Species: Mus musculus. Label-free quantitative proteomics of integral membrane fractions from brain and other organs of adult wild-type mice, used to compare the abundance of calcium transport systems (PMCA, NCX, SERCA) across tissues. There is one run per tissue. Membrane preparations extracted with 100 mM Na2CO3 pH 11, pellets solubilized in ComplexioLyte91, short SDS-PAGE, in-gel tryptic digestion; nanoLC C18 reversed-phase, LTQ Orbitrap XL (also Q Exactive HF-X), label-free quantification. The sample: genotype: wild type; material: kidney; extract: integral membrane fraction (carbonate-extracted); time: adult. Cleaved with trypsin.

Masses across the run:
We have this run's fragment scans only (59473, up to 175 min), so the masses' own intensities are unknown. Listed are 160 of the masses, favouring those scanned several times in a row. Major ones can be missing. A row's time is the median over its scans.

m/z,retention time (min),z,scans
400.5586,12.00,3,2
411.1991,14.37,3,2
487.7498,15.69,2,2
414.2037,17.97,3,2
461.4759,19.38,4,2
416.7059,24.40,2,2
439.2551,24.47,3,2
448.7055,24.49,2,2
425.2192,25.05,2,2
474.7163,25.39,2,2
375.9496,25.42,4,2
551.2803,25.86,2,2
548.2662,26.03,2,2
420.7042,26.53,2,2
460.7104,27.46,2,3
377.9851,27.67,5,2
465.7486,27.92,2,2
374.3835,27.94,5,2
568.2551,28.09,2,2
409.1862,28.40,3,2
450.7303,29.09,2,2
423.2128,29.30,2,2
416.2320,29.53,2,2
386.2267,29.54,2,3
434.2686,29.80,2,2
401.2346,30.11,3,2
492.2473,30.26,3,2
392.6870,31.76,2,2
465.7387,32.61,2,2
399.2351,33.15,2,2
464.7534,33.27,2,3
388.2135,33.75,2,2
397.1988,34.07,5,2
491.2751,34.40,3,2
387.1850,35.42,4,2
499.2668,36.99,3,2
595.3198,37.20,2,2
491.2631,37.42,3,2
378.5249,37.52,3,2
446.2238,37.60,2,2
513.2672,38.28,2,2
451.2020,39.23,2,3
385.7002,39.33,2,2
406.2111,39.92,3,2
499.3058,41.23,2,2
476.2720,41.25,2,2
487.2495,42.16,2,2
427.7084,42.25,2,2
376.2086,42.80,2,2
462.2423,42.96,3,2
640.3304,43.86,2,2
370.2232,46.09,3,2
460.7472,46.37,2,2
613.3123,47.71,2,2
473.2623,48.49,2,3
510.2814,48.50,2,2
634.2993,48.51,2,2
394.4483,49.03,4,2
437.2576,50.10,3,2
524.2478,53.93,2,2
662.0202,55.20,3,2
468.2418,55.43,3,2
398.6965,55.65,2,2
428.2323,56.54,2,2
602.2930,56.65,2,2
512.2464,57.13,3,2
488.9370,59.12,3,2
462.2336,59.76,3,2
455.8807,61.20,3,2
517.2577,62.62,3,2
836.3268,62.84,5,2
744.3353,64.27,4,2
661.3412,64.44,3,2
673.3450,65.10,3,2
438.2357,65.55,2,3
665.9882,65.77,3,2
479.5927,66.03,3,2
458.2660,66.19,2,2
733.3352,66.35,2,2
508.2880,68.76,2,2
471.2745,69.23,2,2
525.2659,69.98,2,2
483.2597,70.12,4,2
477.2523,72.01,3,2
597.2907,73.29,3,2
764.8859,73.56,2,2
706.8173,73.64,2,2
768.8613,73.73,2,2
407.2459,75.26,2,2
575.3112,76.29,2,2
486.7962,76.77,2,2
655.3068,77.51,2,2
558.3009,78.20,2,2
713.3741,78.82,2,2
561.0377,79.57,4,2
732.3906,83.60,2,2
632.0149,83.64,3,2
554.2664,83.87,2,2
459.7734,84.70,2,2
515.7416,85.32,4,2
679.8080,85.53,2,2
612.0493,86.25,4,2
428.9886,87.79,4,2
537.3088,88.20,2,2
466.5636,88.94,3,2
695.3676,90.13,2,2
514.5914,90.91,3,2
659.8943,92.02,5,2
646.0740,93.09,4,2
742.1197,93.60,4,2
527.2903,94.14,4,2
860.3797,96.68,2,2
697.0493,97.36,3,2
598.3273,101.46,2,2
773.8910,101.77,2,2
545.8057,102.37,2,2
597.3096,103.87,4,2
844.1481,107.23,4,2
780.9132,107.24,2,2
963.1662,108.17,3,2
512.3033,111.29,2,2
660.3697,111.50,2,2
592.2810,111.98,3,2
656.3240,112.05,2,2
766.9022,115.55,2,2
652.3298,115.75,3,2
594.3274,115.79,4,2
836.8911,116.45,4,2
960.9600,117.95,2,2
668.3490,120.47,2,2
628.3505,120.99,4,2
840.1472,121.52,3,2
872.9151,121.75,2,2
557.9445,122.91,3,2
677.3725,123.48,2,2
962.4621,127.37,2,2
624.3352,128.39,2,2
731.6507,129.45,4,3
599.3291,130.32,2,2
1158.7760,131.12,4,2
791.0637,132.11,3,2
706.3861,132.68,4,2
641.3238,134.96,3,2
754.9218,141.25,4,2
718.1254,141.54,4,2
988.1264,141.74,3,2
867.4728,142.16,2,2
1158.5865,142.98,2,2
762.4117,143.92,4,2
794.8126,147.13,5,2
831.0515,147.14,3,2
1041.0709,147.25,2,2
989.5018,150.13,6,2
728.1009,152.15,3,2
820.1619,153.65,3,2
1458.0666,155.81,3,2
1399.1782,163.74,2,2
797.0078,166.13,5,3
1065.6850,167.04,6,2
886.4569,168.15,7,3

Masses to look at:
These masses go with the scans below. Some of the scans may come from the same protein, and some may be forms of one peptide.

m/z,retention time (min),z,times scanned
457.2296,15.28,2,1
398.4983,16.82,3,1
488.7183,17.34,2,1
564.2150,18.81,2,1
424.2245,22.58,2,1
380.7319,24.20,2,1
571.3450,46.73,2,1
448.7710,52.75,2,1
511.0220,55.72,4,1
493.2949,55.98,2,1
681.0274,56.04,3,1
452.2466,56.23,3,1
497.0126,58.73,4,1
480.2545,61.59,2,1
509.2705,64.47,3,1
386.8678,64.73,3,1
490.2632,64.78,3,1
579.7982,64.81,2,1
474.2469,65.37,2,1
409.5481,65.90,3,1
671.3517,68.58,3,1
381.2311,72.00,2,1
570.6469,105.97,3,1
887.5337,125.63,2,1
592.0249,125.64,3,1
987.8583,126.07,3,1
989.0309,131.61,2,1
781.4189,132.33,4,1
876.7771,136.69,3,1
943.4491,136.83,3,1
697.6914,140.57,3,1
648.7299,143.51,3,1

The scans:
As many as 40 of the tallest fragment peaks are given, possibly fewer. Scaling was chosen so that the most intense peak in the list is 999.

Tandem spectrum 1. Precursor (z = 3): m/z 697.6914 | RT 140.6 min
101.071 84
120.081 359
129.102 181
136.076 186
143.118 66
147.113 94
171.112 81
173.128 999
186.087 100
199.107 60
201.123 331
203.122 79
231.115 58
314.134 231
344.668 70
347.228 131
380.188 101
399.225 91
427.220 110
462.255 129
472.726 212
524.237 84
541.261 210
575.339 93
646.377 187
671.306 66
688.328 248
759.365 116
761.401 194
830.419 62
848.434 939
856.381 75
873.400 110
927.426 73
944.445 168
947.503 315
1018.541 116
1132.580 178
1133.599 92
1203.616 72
Annotation: 120.081 is imm(F); 129.102 is y1-H2O; 143.118 is internal AV-CO; 147.113 is y1; 171.112 is internal AV; 173.128 is a2; 186.087 is internal AN; 199.107 is internal PT; 201.123 is b2; 314.134 is internal PTD; 347.228 is y3; 399.225 is b4; 427.220 is internal PTDI; 462.255 is y4; 541.261 is internal PTDIN; 575.339 is y5; 646.377 is y6; 688.328 is internal PTDINF; 761.401 is y7; 830.419 is y8-H2O; 848.434 is y8; 947.503 is y9; 1018.541 is y10; 1132.580 is y11; 1203.616 is y12
Top candidate: TVPTDINFANAVSDALDSLK (confidence 99%)

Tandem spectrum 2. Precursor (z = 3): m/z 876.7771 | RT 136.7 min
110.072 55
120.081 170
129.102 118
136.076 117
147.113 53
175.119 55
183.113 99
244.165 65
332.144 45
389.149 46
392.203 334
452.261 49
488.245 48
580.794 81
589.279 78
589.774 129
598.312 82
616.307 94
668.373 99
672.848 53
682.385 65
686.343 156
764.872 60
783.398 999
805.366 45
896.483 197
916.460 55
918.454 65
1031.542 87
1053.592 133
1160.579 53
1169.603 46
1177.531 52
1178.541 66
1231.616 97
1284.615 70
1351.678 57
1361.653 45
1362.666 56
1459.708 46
Annotation: 332.144 is y3; 389.149 is internal LDC(cam); 392.203 is y7²⁺; 452.261 is internal PPTR; 488.245 is y4; 580.794 is b12²⁺; 616.307 is b13²⁺; 672.848 is b14²⁺; 686.343 is y6; 783.398 is y7; 805.366 is b9; 896.483 is y8; 918.454 is b10; 1031.542 is b11; 1160.579 is b12; 1169.603 is y10; 1231.616 is b13; 1284.615 is y11; 1459.708 is b15
Top candidate: KDGSASGTTLLEALDC(cam)ILPPTRPTD (confidence 99%)

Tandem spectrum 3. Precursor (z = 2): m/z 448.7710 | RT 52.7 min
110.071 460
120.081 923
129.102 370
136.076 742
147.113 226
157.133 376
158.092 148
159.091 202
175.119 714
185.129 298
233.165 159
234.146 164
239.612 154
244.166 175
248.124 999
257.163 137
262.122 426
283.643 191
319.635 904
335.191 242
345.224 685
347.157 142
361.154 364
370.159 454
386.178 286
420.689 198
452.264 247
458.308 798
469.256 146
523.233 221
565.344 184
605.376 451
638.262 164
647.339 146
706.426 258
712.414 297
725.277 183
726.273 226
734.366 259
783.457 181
Annotation: 110.071 is imm(H); 120.081 is imm(F); 129.102 is y1-H2O; 147.113 is y1; 157.133 is a2; 185.129 is b2; 244.166 is y2; 452.264 is y4; 469.256 is internal FIAH; 565.344 is y5; 712.414 is y6; 783.457 is y7
Top candidate: LAFIAHPK (confidence 99%)

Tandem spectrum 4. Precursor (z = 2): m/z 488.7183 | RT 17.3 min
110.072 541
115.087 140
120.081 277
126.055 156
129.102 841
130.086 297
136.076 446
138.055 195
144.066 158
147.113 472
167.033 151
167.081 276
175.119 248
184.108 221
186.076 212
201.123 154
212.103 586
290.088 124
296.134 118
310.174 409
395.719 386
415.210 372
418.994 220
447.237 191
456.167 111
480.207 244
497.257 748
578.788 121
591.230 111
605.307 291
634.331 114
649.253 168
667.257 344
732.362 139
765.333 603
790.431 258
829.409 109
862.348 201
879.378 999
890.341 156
Annotation: 110.072 is imm(H); 129.102 is y1-H2O; 130.086 is y1-NH3; 136.076 is imm(Y); 147.113 is y1; 184.108 is a2; 212.103 is b2; 296.134 is internal GTH; 310.174 is y2; 447.237 is y3; 456.167 is internal C(cam)GTH; 480.207 is parent-NH3²⁺; 605.307 is y5; 649.253 is b6-H2O; 667.257 is b6; 765.333 is y6; 862.348 is y7-NH3; 879.378 is y7
Top candidate: PNC(cam)GTHYK (confidence 99%)

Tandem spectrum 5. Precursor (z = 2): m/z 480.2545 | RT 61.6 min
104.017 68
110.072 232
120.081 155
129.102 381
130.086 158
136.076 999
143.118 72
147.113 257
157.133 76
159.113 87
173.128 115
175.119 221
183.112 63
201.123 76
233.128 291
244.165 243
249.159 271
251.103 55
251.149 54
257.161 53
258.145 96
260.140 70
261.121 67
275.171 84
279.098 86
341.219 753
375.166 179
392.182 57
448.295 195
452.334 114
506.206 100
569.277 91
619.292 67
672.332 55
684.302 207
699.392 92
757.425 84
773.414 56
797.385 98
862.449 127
Annotation: 129.102 is y1-H2O; 130.086 is y1-NH3; 136.076 is imm(Y); 147.113 is y1; 233.128 is a2; 244.165 is y2; 261.121 is b2; 341.219 is y3; 375.166 is b3; 506.206 is b4; 619.292 is b5; 699.392 is y6; 862.449 is y7
Top candidate: PYNMLPPK (confidence 99%)

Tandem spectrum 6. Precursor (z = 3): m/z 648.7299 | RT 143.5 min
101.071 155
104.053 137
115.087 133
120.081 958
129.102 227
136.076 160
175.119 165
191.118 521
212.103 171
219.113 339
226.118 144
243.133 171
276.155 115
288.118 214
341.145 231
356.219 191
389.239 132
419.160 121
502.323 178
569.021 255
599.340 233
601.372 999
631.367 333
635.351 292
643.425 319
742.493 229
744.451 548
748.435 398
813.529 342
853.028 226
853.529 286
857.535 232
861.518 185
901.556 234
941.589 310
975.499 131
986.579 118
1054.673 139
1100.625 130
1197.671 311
Annotation: 101.071 is imm(Q); 115.087 is a2; 175.119 is y1; 569.021 is y15³⁺; 601.372 is y16³⁺; 635.351 is internal PPQLQA; 643.425 is y5; 742.493 is y6; 813.529 is y7; 853.028 is y15²⁺; 853.529 is y15²⁺ 13C; 901.556 is y16²⁺; 941.589 is y8; 1054.673 is y9
Top candidate: AAPPQLQALLQAVNKLLR (confidence 90%)
Likely co-fragmented peptide: AFMTADLPNELIELLEK (3+, m/z 649.68): 219.113 is b2; 276.155 is y2; 389.239 is y3; 502.323 is y4; 631.367 is y5; 744.451 is y6; 857.535 is y7; 986.579 is y8; 1100.625 is y9; 1197.671 is y10

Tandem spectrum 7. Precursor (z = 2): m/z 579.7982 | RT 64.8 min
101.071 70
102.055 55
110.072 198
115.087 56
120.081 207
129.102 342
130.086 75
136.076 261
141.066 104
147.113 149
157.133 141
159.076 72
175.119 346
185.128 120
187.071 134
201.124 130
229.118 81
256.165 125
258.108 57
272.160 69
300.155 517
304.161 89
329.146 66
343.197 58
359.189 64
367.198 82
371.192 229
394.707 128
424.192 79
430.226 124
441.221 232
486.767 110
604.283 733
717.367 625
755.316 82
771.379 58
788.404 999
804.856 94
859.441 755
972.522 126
Annotation: 102.055 is imm(E); 110.072 is imm(H); 136.076 is imm(Y); 157.133 is internal LA-CO; 159.076 is a2; 175.119 is y1; 185.128 is internal LA; 187.071 is b2; 201.124 is internal DL-CO; 229.118 is internal DL; 256.165 is internal LAA; 272.160 is a3; 300.155 is b3; 304.161 is y2; 343.197 is a4; 359.189 is y5²⁺; 371.192 is b4; 394.707 is y6²⁺; 424.192 is y3-NH3; 430.226 is y7²⁺; 441.221 is y3; 486.767 is y8²⁺; 604.283 is y4; 717.367 is y5; 771.379 is y6-NH3; 788.404 is y6; 859.441 is y7; 972.522 is y8
Top candidate: ADLAAIYHER (confidence 99%)

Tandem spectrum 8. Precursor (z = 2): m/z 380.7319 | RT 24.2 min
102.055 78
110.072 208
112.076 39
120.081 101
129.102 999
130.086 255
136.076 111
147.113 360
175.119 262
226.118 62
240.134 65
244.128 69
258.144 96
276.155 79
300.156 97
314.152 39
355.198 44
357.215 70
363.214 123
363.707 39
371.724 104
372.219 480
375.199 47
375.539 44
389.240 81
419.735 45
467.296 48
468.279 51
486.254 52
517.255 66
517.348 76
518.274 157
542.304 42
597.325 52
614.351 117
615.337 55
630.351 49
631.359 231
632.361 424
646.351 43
Annotation: 102.055 is imm(E); 129.102 is y1-H2O; 130.086 is y1-NH3; 147.113 is y1; 226.118 is internal TAA-H2O; 244.128 is internal TAA; 258.144 is y2-H2O; 276.155 is y2; 357.215 is internal ITAA; 371.724 is parent-H2O²⁺; 372.219 is parent-NH3²⁺; 467.296 is b5-H2O; 468.279 is b5-NH3; 597.325 is b6-NH3; 614.351 is b6; 615.337 is y6-NH3; 632.361 is y6
Top candidate: KITAAEK (confidence 20%) or KVGSEIK (confidence 5%) or KVGSIEK (confidence 5%)

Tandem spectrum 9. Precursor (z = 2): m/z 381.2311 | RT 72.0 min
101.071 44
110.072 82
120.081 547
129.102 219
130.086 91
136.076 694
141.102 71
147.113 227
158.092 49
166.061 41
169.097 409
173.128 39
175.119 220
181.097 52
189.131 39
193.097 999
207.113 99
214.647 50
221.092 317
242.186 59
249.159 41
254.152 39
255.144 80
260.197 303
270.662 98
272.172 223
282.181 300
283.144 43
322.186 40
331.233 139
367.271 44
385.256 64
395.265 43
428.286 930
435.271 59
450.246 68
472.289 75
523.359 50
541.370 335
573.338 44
Annotation: 129.102 is y1-H2O; 130.086 is y1-NH3; 136.076 is imm(Y); 141.102 is internal PA-CO; 147.113 is y1; 169.097 is internal PA; 193.097 is a2; 214.647 is y4²⁺; 221.092 is b2; 242.186 is y2-H2O; 260.197 is y2; 282.181 is internal IPA; 331.233 is y3; 395.265 is internal IPAL; 428.286 is y4; 541.370 is y5
Top candidate: GYIPALK (confidence 99%)

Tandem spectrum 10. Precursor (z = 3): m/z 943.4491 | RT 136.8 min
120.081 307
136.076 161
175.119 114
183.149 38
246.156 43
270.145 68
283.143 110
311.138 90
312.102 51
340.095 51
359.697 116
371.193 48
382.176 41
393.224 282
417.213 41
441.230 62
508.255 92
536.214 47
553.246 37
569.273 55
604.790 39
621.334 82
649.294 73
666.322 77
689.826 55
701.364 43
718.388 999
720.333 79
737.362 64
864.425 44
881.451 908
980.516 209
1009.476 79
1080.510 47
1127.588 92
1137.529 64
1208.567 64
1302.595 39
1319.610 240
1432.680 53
Annotation: none made
Top candidate: unknown

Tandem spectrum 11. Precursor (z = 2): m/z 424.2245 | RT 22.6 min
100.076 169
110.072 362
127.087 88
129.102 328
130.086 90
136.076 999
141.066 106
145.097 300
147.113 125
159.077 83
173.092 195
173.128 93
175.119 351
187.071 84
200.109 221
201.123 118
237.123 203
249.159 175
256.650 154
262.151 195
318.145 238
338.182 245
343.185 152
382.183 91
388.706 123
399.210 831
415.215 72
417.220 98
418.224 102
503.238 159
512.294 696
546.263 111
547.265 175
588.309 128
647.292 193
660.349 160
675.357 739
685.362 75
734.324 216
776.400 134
Annotation: 110.072 is imm(H); 136.076 is imm(Y); 145.097 is a2; 173.092 is b2; 175.119 is y1; 256.650 is y4²⁺; 262.151 is y2; 318.145 is b3-H2O; 338.182 is y5²⁺; 382.183 is y3-NH3; 388.706 is y6²⁺; 399.210 is y3; 415.215 is parent-H2O²⁺; 512.294 is y4; 675.357 is y5; 776.400 is y6
Top candidate: ATYIHSR (confidence 99%)

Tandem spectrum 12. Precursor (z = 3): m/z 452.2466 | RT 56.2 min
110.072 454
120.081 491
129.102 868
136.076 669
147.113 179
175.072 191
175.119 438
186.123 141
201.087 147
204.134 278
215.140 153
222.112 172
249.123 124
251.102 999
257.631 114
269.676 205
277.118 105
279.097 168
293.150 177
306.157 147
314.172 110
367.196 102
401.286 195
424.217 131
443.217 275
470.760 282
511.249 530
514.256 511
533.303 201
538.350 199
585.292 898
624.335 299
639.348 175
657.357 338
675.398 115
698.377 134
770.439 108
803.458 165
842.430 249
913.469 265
Annotation: 110.072 is imm(H); 175.119 is y1; 222.112 is y3²⁺; 257.631 is y4²⁺; 293.150 is y5²⁺; 306.157 is y2; 314.172 is internal AEI; 443.217 is y3; 514.256 is y4; 585.292 is y5; 639.348 is b7-H2O; 657.357 is b7; 698.377 is y6; 770.439 is b8; 842.430 is y8; 913.469 is y9
Top candidate: KAEIAGSIAAHMR (confidence 99%)

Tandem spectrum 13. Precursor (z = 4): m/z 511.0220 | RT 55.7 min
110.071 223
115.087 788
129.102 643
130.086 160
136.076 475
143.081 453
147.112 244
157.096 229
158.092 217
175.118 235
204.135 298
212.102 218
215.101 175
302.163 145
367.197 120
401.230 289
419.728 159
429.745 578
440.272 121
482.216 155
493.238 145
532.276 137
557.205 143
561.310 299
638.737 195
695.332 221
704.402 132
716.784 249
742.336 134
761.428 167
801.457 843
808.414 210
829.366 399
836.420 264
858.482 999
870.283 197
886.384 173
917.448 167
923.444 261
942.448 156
Annotation: 115.087 is a2; 143.081 is b2; 158.092 is y1-NH3; 175.118 is y1; 212.102 is b3-H2O; 429.745 is y7²⁺; 561.310 is y4; 742.336 is b8-H2O; 761.428 is y6; 858.482 is y7
Top candidate: AASGTKEDPNLVPSISNK(cam)R (confidence 40%)

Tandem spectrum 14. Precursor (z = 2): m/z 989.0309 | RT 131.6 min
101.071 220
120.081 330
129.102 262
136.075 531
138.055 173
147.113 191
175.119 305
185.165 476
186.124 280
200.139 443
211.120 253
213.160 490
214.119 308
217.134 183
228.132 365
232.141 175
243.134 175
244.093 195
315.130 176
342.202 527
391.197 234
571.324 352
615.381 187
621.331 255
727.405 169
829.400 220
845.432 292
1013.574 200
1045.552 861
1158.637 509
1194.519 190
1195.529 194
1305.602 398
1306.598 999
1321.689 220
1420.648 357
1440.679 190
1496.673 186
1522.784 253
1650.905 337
Annotation: 101.071 is imm(Q); 129.102 is y1-H2O; 136.075 is imm(Y); 147.113 is y1; 185.165 is a2; 213.160 is b2; 342.202 is b3; 391.197 is internal NYI; 615.381 is y5; 845.432 is y7; 1045.552 is y9; 1158.637 is y10; 1321.689 is y11; 1522.784 is y13
Top candidate: VIELSNYISLDDLQQVK (confidence 99%)

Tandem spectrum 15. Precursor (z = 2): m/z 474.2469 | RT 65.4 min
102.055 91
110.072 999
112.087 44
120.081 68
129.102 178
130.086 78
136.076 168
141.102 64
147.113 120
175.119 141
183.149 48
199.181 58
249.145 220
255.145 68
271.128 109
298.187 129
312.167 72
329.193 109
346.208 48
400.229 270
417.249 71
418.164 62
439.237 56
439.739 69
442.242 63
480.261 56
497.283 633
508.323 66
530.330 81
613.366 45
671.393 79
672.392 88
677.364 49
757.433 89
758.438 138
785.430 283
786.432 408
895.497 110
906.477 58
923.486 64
Annotation: 102.055 is imm(E); 129.102 is y1-H2O; 130.086 is y1-NH3; 147.113 is y1; 271.128 is b2; 346.208 is y3; 417.249 is y4; 418.164 is b3; 530.330 is y5; 613.366 is y6-CH4SO; 677.364 is y6
Top candidate: (fo)-EIM(ox)IAAQK (confidence 40%)

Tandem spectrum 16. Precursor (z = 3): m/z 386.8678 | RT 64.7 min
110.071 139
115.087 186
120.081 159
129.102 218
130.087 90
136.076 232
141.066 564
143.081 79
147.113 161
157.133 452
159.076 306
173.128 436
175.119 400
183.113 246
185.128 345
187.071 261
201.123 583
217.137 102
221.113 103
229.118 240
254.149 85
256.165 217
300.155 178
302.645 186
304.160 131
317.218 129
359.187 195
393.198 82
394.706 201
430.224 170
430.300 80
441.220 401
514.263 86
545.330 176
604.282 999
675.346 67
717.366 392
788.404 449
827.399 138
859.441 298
Same neutral mass as scan 7, in a different charge state and at about the same time. The peaks in common include scan 7's y3, y4, y5, y5²⁺, y6, y6²⁺, y7 and y7²⁺.
Annotation: 110.071 is imm(H); 115.087 is internal AA-CO; 136.076 is imm(Y); 143.081 is internal AA; 157.133 is internal LA-CO; 159.076 is a2; 175.119 is y1; 185.128 is internal LA; 187.071 is b2; 201.123 is internal DL-CO; 221.113 is y3²⁺; 229.118 is internal DL; 256.165 is internal LAA; 300.155 is b3; 302.645 is y4²⁺; 304.160 is y2; 359.187 is y5²⁺; 394.706 is y6²⁺; 430.224 is y7²⁺; 441.220 is y3; 604.282 is y4; 717.366 is y5; 788.404 is y6; 859.441 is y7
Top candidate: ADLAAIYHER (confidence 99%)

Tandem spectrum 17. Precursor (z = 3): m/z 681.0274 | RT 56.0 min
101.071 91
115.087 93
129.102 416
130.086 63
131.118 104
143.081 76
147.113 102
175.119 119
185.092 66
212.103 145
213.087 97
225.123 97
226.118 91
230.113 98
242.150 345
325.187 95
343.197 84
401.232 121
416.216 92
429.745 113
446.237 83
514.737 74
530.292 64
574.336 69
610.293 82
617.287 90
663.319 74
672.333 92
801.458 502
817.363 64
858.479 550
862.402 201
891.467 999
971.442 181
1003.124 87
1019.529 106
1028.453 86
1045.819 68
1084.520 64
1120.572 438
Annotation: 115.087 is a2; 143.081 is b2; 175.119 is y1; 212.103 is b3-H2O; 230.113 is b3; 325.187 is internal PNL; 401.232 is y7²⁺; 416.216 is internal TK(cam)E; 514.737 is b10²⁺; 801.458 is y7; 817.363 is b8; 1028.453 is b10
Top candidate: AASGTK(cam)EDPNLVPSISNKR (confidence 20%) or AASGTKED(cam)PNLVPSISNKR (confidence 5%) or AASGTKEDPNLVPSISNK(cam)R (confidence 5%)
The site of the modification is ambiguous.

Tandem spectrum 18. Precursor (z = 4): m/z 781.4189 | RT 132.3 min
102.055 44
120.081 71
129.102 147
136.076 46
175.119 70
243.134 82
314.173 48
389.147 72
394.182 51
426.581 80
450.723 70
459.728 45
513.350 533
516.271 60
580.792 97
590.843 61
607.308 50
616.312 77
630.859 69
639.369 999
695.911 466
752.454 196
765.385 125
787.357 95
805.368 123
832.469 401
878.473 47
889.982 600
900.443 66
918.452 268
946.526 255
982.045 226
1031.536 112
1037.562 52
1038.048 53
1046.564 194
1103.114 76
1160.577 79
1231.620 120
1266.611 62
Against scan 2, this peptide measures about 494.34 Da heavier. The peaks in common include that scan's b9, b10, b11, b12, b12²⁺, b13 and b13²⁺. Moved by the same mass, divided by the ion's charge: that scan's y7²⁺ to 639.369 (y11²⁺ here).
Annotation: 102.055 is imm(E); 175.119 is y1; 243.134 is internal LE; 314.173 is internal LEA; 389.147 is internal LDC(cam); 394.182 is b9-H2O²⁺; 426.581 is y11³⁺; 450.723 is b10-H2O²⁺; 459.728 is b10²⁺; 513.350 is y4; 516.271 is b11²⁺; 580.792 is b12²⁺; 590.843 is y10²⁺; 607.308 is b13-H2O²⁺; 616.312 is b13²⁺; 630.859 is y11-NH3²⁺; 639.369 is y11²⁺; 695.911 is y12²⁺; 752.454 is y13²⁺; 787.357 is b9-H2O; 805.368 is b9; 832.469 is y14²⁺; 889.982 is y15²⁺; 900.443 is b10-H2O; 918.452 is b10; 946.526 is y16²⁺; 982.045 is y17²⁺; 1031.536 is b11; 1037.562 is y18-H2O²⁺; 1038.048 is y18-NH3²⁺; 1046.564 is y18²⁺; 1103.114 is y19²⁺; 1160.577 is b12; 1231.620 is b13
Top candidate: KDGSASGTTLLEALDC(cam)ILPPTRPTDKPLR (confidence 90%)

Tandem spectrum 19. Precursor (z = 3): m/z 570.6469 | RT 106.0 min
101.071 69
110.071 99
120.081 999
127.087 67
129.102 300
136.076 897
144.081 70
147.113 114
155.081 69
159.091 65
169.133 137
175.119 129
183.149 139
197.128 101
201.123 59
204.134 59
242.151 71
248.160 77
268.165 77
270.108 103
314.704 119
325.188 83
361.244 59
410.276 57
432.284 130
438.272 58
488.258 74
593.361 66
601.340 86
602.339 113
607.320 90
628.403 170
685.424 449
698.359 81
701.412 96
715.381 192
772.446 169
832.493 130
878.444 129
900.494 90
Annotation: 120.081 is imm(F); 127.087 is internal GP-CO; 129.102 is y1-H2O; 136.076 is imm(Y); 147.113 is y1; 155.081 is internal GP; 169.133 is internal PV-CO; 197.128 is internal PV; 248.160 is y2; 268.165 is internal PVA; 314.704 is y6²⁺; 325.188 is internal GPVA; 361.244 is y3; 432.284 is y4; 488.258 is b4; 601.340 is b5; 628.403 is y6; 685.424 is y7; 698.359 is b6-NH3; 715.381 is b6; 832.493 is y8; 878.444 is b7
Top candidate: KVMEINYFGPVALTK (confidence 99%)

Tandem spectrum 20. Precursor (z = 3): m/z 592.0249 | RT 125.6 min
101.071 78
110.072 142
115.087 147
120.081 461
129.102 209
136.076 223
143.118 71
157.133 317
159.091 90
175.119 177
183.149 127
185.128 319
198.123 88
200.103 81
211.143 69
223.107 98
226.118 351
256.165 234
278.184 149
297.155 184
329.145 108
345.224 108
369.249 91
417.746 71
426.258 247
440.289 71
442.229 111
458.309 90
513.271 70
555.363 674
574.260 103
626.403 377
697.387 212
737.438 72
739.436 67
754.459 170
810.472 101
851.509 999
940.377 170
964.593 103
Annotation: 101.071 is imm(Q); 157.133 is a2; 175.119 is y1; 183.149 is internal LP-CO; 185.128 is b2; 198.123 is internal PQ-CO; 200.103 is internal AQ; 211.143 is internal LP; 226.118 is internal PQ; 256.165 is b3; 278.184 is y5²⁺; 297.155 is internal PQA; 329.145 is internal AQE; 345.224 is y3; 369.249 is b4; 417.746 is y8-NH3²⁺; 426.258 is y8²⁺; 440.289 is b5; 442.229 is internal LAQE; 458.309 is y4; 555.363 is y5; 626.403 is y6; 697.387 is b7; 754.459 is y7; 810.472 is b8; 851.509 is y8; 964.593 is y9
Top candidate: ALALAQEILPQAPIAVR (confidence 99%)

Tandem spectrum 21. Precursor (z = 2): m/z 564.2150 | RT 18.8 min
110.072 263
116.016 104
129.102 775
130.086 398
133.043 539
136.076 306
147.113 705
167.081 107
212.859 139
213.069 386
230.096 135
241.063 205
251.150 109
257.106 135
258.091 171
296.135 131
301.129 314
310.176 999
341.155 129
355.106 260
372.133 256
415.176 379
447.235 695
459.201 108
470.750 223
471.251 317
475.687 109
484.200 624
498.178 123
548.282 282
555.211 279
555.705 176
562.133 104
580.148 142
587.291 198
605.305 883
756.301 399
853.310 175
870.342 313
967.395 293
Relative to scan 4, the neutral mass is about 150.99 Da heavier. The peaks in common include scan 4's y1, y2, y3 and y5.
Annotation: 110.072 is imm(H); 129.102 is y1-H2O; 130.086 is y1-NH3; 133.043 is a1; 136.076 is imm(Y); 147.113 is y1; 230.096 is a2; 258.091 is b2; 296.135 is internal GTH; 301.129 is internal HY; 310.176 is y2; 355.106 is b3-NH3; 372.133 is b3; 447.235 is y3; 459.201 is internal GTHY; 475.687 is y8-NH3²⁺; 484.200 is y8²⁺; 548.282 is y4; 555.211 is parent-H2O²⁺; 555.705 is parent-NH3²⁺; 562.133 is b5-H2O; 580.148 is b5; 587.291 is y5-H2O; 605.305 is y5; 756.301 is y6; 853.310 is y7-NH3; 870.342 is y7; 967.395 is y8
Top candidate: C(cam)PNC(triox)GTHYK (confidence 90%)

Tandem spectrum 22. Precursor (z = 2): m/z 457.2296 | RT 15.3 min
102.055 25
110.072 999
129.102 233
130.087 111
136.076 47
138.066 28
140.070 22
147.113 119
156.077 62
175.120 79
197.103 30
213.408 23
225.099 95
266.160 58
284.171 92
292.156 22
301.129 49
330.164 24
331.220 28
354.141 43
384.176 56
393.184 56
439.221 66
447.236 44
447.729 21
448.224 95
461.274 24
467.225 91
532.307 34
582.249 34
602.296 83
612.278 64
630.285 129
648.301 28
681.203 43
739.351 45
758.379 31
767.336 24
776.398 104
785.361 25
Annotation: 102.055 is imm(E); 110.072 is imm(H); 129.102 is y1-H2O; 130.087 is y1-NH3; 136.076 is imm(Y); 147.113 is y1; 197.103 is a2; 225.099 is b2; 266.160 is y2-H2O; 284.171 is y2; 301.129 is internal YH; 330.164 is internal SEI; 354.141 is b3; 384.176 is b6²⁺; 447.236 is y3; 448.224 is parent-H2O²⁺; 467.225 is b4; 602.296 is a5; 612.278 is b5-H2O; 630.285 is b5; 758.379 is y6-H2O; 776.398 is y6
Top candidate: HSEIYHK (confidence 99%)

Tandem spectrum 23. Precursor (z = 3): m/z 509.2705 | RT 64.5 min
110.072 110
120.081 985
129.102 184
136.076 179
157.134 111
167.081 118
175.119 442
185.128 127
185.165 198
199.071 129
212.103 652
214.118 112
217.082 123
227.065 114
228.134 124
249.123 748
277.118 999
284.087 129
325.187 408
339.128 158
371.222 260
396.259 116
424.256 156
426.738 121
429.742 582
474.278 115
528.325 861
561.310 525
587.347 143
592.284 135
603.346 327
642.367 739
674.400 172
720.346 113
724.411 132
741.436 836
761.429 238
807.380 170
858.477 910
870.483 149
Annotation: 175.119 is y1; 217.082 is a2; 227.065 is b2-H2O; 325.187 is internal PNL; 424.256 is internal PNLV; 429.742 is y7²⁺; 474.278 is y3; 561.310 is y4; 674.400 is y5; 761.429 is y6; 858.477 is y7
Top candidate: EDPNLVPSISNK(cam)R (confidence 75%)

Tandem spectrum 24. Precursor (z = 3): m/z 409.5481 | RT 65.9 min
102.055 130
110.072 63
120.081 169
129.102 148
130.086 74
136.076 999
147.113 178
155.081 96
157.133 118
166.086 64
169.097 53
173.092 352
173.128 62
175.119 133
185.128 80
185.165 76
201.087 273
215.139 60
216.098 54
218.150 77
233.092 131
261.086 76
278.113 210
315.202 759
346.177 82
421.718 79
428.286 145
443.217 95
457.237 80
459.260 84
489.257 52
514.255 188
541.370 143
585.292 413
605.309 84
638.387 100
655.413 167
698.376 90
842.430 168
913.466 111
Compared with scan 12, the neutral mass is about 128.10 Da lighter. Shared peaks include scan 12's y1, y3, y4, y5, y6, y8 and y9.
Annotation: 102.055 is imm(E); 110.072 is imm(H); 173.092 is a2; 175.119 is y1; 201.087 is b2; 216.098 is internal AGS; 421.718 is y8²⁺; 443.217 is y3; 457.237 is y9²⁺; 514.255 is y4; 585.292 is y5; 698.376 is y6; 842.430 is y8; 913.466 is y9
Top candidate: AEIAGSIAAHMR (confidence 99%)
Likely co-fragmented peptide: YNLLPAK (2+, m/z 409.74): 147.113 is y1; 218.150 is y2; 278.113 is b2; 315.202 is y3; 428.286 is y4; 541.370 is y5; 655.413 is y6

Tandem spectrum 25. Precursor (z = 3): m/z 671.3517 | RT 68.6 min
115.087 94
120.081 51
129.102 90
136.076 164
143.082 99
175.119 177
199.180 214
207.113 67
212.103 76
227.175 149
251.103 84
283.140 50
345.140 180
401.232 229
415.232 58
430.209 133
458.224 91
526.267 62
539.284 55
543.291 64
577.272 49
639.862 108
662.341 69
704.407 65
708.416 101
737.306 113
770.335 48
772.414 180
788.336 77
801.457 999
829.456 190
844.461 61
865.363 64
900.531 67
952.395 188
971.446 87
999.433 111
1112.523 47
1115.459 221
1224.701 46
Annotation: 115.087 is a2; 143.082 is b2; 175.119 is y1; 212.103 is b3-H2O; 345.140 is internal ASGT(fo); 401.232 is y7²⁺; 526.267 is b6-H2O; 704.407 is y6; 770.335 is b8-H2O; 788.336 is b8; 801.457 is y7; 900.531 is y8; 971.446 is a10; 999.433 is b10; 1112.523 is b11; 1224.701 is y11
Top candidate: AASGT(fo)KEDPNLVPSISNKR (confidence 15%) or (fo)-AASGTKEDPNLVPSISNKR (confidence 15%)
The site of the modification is ambiguous.

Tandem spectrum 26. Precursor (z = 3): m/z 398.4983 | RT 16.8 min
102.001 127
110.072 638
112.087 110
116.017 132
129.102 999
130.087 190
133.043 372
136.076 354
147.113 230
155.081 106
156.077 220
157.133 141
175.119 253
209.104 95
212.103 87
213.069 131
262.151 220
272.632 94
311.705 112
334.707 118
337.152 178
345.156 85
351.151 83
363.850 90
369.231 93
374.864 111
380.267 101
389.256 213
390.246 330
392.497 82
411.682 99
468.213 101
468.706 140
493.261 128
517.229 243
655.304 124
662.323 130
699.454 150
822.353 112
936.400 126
Against scan 21, the neutral mass is about 66.06 Da heavier. The peaks in common include scan 21's y1. Shifted by that mass, divided by the ion's charge: scan 21's y6 to 822.353, y7 to 936.400, y8²⁺ to 517.229.
Annotation: 110.072 is imm(H); 129.102 is y1-H2O; 130.087 is y1-NH3; 133.043 is a1; 136.076 is imm(Y); 147.113 is y1; 345.156 is y8³⁺; 392.497 is parent-H2O³⁺; 411.682 is y6²⁺; 468.706 is y7²⁺; 517.229 is y8²⁺; 662.323 is y5; 822.353 is y6; 936.400 is y7
Top candidate: C(cam)PNC(cam)GTH(cam)YK (confidence 70%)

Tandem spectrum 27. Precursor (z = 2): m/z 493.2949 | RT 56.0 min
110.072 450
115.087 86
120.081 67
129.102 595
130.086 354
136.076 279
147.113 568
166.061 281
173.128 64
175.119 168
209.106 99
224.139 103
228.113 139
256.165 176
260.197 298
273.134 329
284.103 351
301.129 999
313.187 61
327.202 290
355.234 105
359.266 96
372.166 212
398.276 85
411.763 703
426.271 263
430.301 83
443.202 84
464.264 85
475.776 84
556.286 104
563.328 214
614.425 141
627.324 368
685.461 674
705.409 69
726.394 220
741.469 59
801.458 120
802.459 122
Annotation: 110.072 is imm(H); 129.102 is y1-H2O; 130.086 is y1-NH3; 136.076 is imm(Y); 147.113 is y1; 256.165 is internal AAL; 260.197 is y2; 273.134 is a2; 301.129 is b2; 327.202 is internal AALA; 355.234 is internal ALAV; 359.266 is y3; 372.166 is b3; 411.763 is y8²⁺; 430.301 is y4; 443.202 is b4; 556.286 is b5; 614.425 is y6; 627.324 is b6; 685.461 is y7; 726.394 is b7
Top candidate: YHAALAVIK (confidence 99%)

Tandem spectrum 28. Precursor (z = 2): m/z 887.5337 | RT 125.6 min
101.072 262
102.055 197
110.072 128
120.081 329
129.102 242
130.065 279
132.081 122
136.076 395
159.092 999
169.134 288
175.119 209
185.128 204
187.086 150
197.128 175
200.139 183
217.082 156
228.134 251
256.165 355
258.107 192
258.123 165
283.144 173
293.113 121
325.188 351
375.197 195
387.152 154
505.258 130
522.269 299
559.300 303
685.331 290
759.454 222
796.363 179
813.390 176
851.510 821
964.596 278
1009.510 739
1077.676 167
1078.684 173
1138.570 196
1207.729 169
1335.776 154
Same neutral mass as scan 20, at another charge and at about the same time. Shared peaks include that scan's b2, b3, y1, y8 and y9.
Annotation: 101.072 is imm(Q); 102.055 is imm(E); 175.119 is y1; 185.128 is b2; 256.165 is b3; 851.510 is y8; 964.596 is y9; 1077.676 is y10; 1078.684 is y10 13C
Top candidate: ALALAQEILPQAPIAVR (confidence 90%)
Likely co-fragmented peptide: SEQEEYEAEGIAWEPVQYFNNK (3+, m/z 887.40): 217.082 is b2; 375.197 is y3; 522.269 is y4; 685.331 is y5; 813.390 is y6; 1009.510 is y8

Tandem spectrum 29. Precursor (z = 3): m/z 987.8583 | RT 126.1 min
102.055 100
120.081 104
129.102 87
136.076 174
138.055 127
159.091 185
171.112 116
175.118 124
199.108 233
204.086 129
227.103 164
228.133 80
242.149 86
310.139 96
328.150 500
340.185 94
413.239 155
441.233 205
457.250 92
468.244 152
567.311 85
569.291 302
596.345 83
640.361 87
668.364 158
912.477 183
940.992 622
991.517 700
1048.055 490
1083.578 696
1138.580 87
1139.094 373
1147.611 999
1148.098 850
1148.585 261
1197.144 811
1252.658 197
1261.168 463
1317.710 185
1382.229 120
Annotation: 102.055 is imm(E); 171.112 is a2; 175.118 is y1; 199.108 is b2; 227.103 is internal PE; 228.133 is internal QV; 242.149 is internal IQ; 310.139 is b3-H2O; 328.150 is b3; 340.185 is internal PEI; 413.239 is a4; 441.233 is b4; 457.250 is y4; 468.244 is internal PEIQ; 567.311 is internal PEIQV; 569.291 is b5; 668.364 is b6; 912.477 is y16²⁺; 940.992 is y17²⁺; 991.517 is y18²⁺; 1048.055 is y19²⁺; 1083.578 is y20²⁺; 1138.580 is y21-H2O²⁺; 1139.094 is y21-NH3²⁺; 1147.611 is y21²⁺; 1197.144 is y22²⁺; 1252.658 is y23-NH3²⁺; 1261.168 is y23²⁺; 1317.710 is y24²⁺; 1382.229 is y25²⁺
Top candidate: TPEIQVQALTGPNQGITEILMNRPNAR (confidence 90%)

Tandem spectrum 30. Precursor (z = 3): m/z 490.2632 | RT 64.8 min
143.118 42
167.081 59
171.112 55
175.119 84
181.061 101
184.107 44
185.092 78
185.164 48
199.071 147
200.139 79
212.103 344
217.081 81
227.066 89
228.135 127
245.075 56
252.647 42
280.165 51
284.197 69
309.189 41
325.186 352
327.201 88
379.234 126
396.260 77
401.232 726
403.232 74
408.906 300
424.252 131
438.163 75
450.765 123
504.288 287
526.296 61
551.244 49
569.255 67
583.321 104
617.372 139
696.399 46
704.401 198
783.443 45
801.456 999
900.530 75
Annotation: 167.081 is internal PS-H2O; 175.119 is y1; 184.107 is internal PN-CO; 185.092 is internal PS; 200.139 is internal NL-CO; 212.103 is internal PN; 217.081 is a2; 227.066 is b2-H2O; 228.135 is internal NL; 245.075 is b2; 252.647 is y4²⁺; 309.189 is y5²⁺; 325.186 is internal PNL; 327.201 is internal NLV; 401.232 is y7²⁺; 408.906 is y11³⁺; 424.252 is internal PNLV; 438.163 is b4-H2O; 450.765 is y8²⁺; 504.288 is y4; 551.244 is b5-H2O; 569.255 is b5; 617.372 is y5; 704.401 is y6; 783.443 is y7-H2O; 801.456 is y7; 900.530 is y8
Top candidate: EDPNLVPSISNKR (confidence 99%)

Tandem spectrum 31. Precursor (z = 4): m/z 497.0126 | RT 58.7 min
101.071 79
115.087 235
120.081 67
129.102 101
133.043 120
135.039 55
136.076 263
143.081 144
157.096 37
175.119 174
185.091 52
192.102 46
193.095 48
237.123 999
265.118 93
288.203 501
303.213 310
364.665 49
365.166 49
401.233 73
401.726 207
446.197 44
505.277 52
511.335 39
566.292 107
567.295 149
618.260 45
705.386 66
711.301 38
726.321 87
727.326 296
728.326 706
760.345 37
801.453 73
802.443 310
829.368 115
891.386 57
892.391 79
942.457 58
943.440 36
Annotation: 115.087 is a2; 143.081 is b2; 175.119 is y1; 303.213 is y2; 401.726 is y7²⁺; 505.277 is y4; 705.386 is y6; 760.345 is b8; 802.443 is y7
Top candidate: AASGTKEDPNLVPSISN(deam)KR (confidence 90%)

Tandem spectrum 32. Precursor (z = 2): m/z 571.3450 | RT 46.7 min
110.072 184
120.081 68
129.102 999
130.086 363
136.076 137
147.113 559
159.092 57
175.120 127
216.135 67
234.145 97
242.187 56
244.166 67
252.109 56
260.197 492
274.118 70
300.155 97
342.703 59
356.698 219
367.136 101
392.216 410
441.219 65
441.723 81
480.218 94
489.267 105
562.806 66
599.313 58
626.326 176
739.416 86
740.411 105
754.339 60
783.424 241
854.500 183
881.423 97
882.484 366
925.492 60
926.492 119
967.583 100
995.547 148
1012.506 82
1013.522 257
Relative to scan 27, the neutral mass is about 156.10 Da heavier. Recurring here: that scan's y1 and y2. Shifted by that mass: that scan's b6 to 783.424 (b7 here).
Annotation: 110.072 is imm(H); 129.102 is y1-H2O; 130.086 is y1-NH3; 136.076 is imm(Y); 147.113 is y1; 242.187 is y2-H2O; 260.197 is y2; 300.155 is b5²⁺; 356.698 is b6²⁺; 392.216 is b7²⁺; 783.424 is b7
Top candidate: RYHAALAVIK (confidence 99%)

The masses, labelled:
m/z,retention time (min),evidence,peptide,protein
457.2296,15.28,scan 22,HSEIYHK,Enpp6
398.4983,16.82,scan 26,C(cam)PNC(cam)GTH(cam)YK (uncertain),"Cox5b, if the peptide is right"
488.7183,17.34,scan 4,PNC(cam)GTHYK,Cox5b
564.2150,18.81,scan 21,C(cam)PNC(triox)GTHYK,Cox5b
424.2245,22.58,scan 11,ATYIHSR,Pxmp4
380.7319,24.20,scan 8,KITAAEK (only a guess),-
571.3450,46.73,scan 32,RYHAALAVIK,Pxmp4
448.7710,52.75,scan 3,LAFIAHPK,Rpl29
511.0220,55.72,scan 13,AASGTKEDPNLVPSISNK(cam)R (only a guess),"Cox5b, if the peptide is right"
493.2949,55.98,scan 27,YHAALAVIK,Pxmp4
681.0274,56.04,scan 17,AASGTK(cam)EDPNLVPSISNKR (only a guess),"Cox5b, if the peptide is right"
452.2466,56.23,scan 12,KAEIAGSIAAHMR,Sco1
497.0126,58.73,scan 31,AASGTKEDPNLVPSISN(deam)KR,Cox5b
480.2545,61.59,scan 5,PYNMLPPK,Cox5b
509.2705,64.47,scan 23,EDPNLVPSISNK(cam)R (uncertain),"Cox5b, if the peptide is right"
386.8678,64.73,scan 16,ADLAAIYHER,Enpp6
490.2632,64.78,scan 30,EDPNLVPSISNKR,Cox5b
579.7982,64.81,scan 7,ADLAAIYHER,Enpp6
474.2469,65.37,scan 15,(fo)-EIM(ox)IAAQK (only a guess),"Cox5b, if the peptide is right"
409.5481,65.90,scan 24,AEIAGSIAAHMR,Sco1
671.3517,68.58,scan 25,AASGT(fo)KEDPNLVPSISNKR (only a guess),"Cox5b, if the peptide is right"
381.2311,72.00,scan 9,GYIPALK,Pxmp4
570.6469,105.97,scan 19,KVMEINYFGPVALTK,Dhrs7b
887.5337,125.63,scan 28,ALALAQEILPQAPIAVR,Echdc2
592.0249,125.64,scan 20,ALALAQEILPQAPIAVR,Echdc2
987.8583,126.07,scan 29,TPEIQVQALTGPNQGITEILMNRPNAR,Echdc2
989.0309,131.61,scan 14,VIELSNYISLDDLQQVK,Enpp6
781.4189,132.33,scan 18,KDGSASGTTLLEALDC(cam)ILPPTRPTDKPLR,Eef1a1
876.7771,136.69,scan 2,KDGSASGTTLLEALDC(cam)ILPPTRPTD,Eef1a1
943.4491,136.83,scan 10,unknown,-
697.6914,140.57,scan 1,TVPTDINFANAVSDALDSLK,Enpp6
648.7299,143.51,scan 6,AAPPQLQALLQAVNKLLR,Pxmp4

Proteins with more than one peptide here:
- Scans 1, 7, 14, 16 and 22: 4 peptides of Glycerophosphocholine cholinephosphodiesterase ENPP6 (Enpp6, Q8BGN3). These scans cover residues 159-178, 182-191, 252-268 and 283-289 of its 440 residues.
- Scans 2 and 18: 2 peptides of Elongation factor 1-alpha 1 (Eef1a1, P10126). These scans cover residues 219-247 of its 462 residues.
- Scans 4, 5, 21, 30 and 31: 5 peptides of Cytochrome c oxidase subunit 5B, mitochondrial (Cox5b, P19536). These scans cover residues 60-86 and 112-120 of its 128 residues. Scans 13, 15, 17, 23, 25 and 26 may belong here too.
- Scans 6, 9, 11, 27 and 32: 5 peptides of Peroxisomal membrane protein 4 (Pxmp4, Q9JJW0). These scans cover residues 2-19, 22-31, 70-76 and 146-152 of its 212 residues.
- Scans 12 and 24: 2 peptides of Protein SCO1 homolog, mitochondrial (Sco1, Q5SUC9). These scans cover residues 266-278 of its 284 residues.
- Scans 20, 28 and 29: 2 peptides of Enoyl-CoA hydratase domain-containing protein 2, mitochondrial (Echdc2, Q3TLP5). These scans cover residues 31-57 and 228-244 of its 296 residues.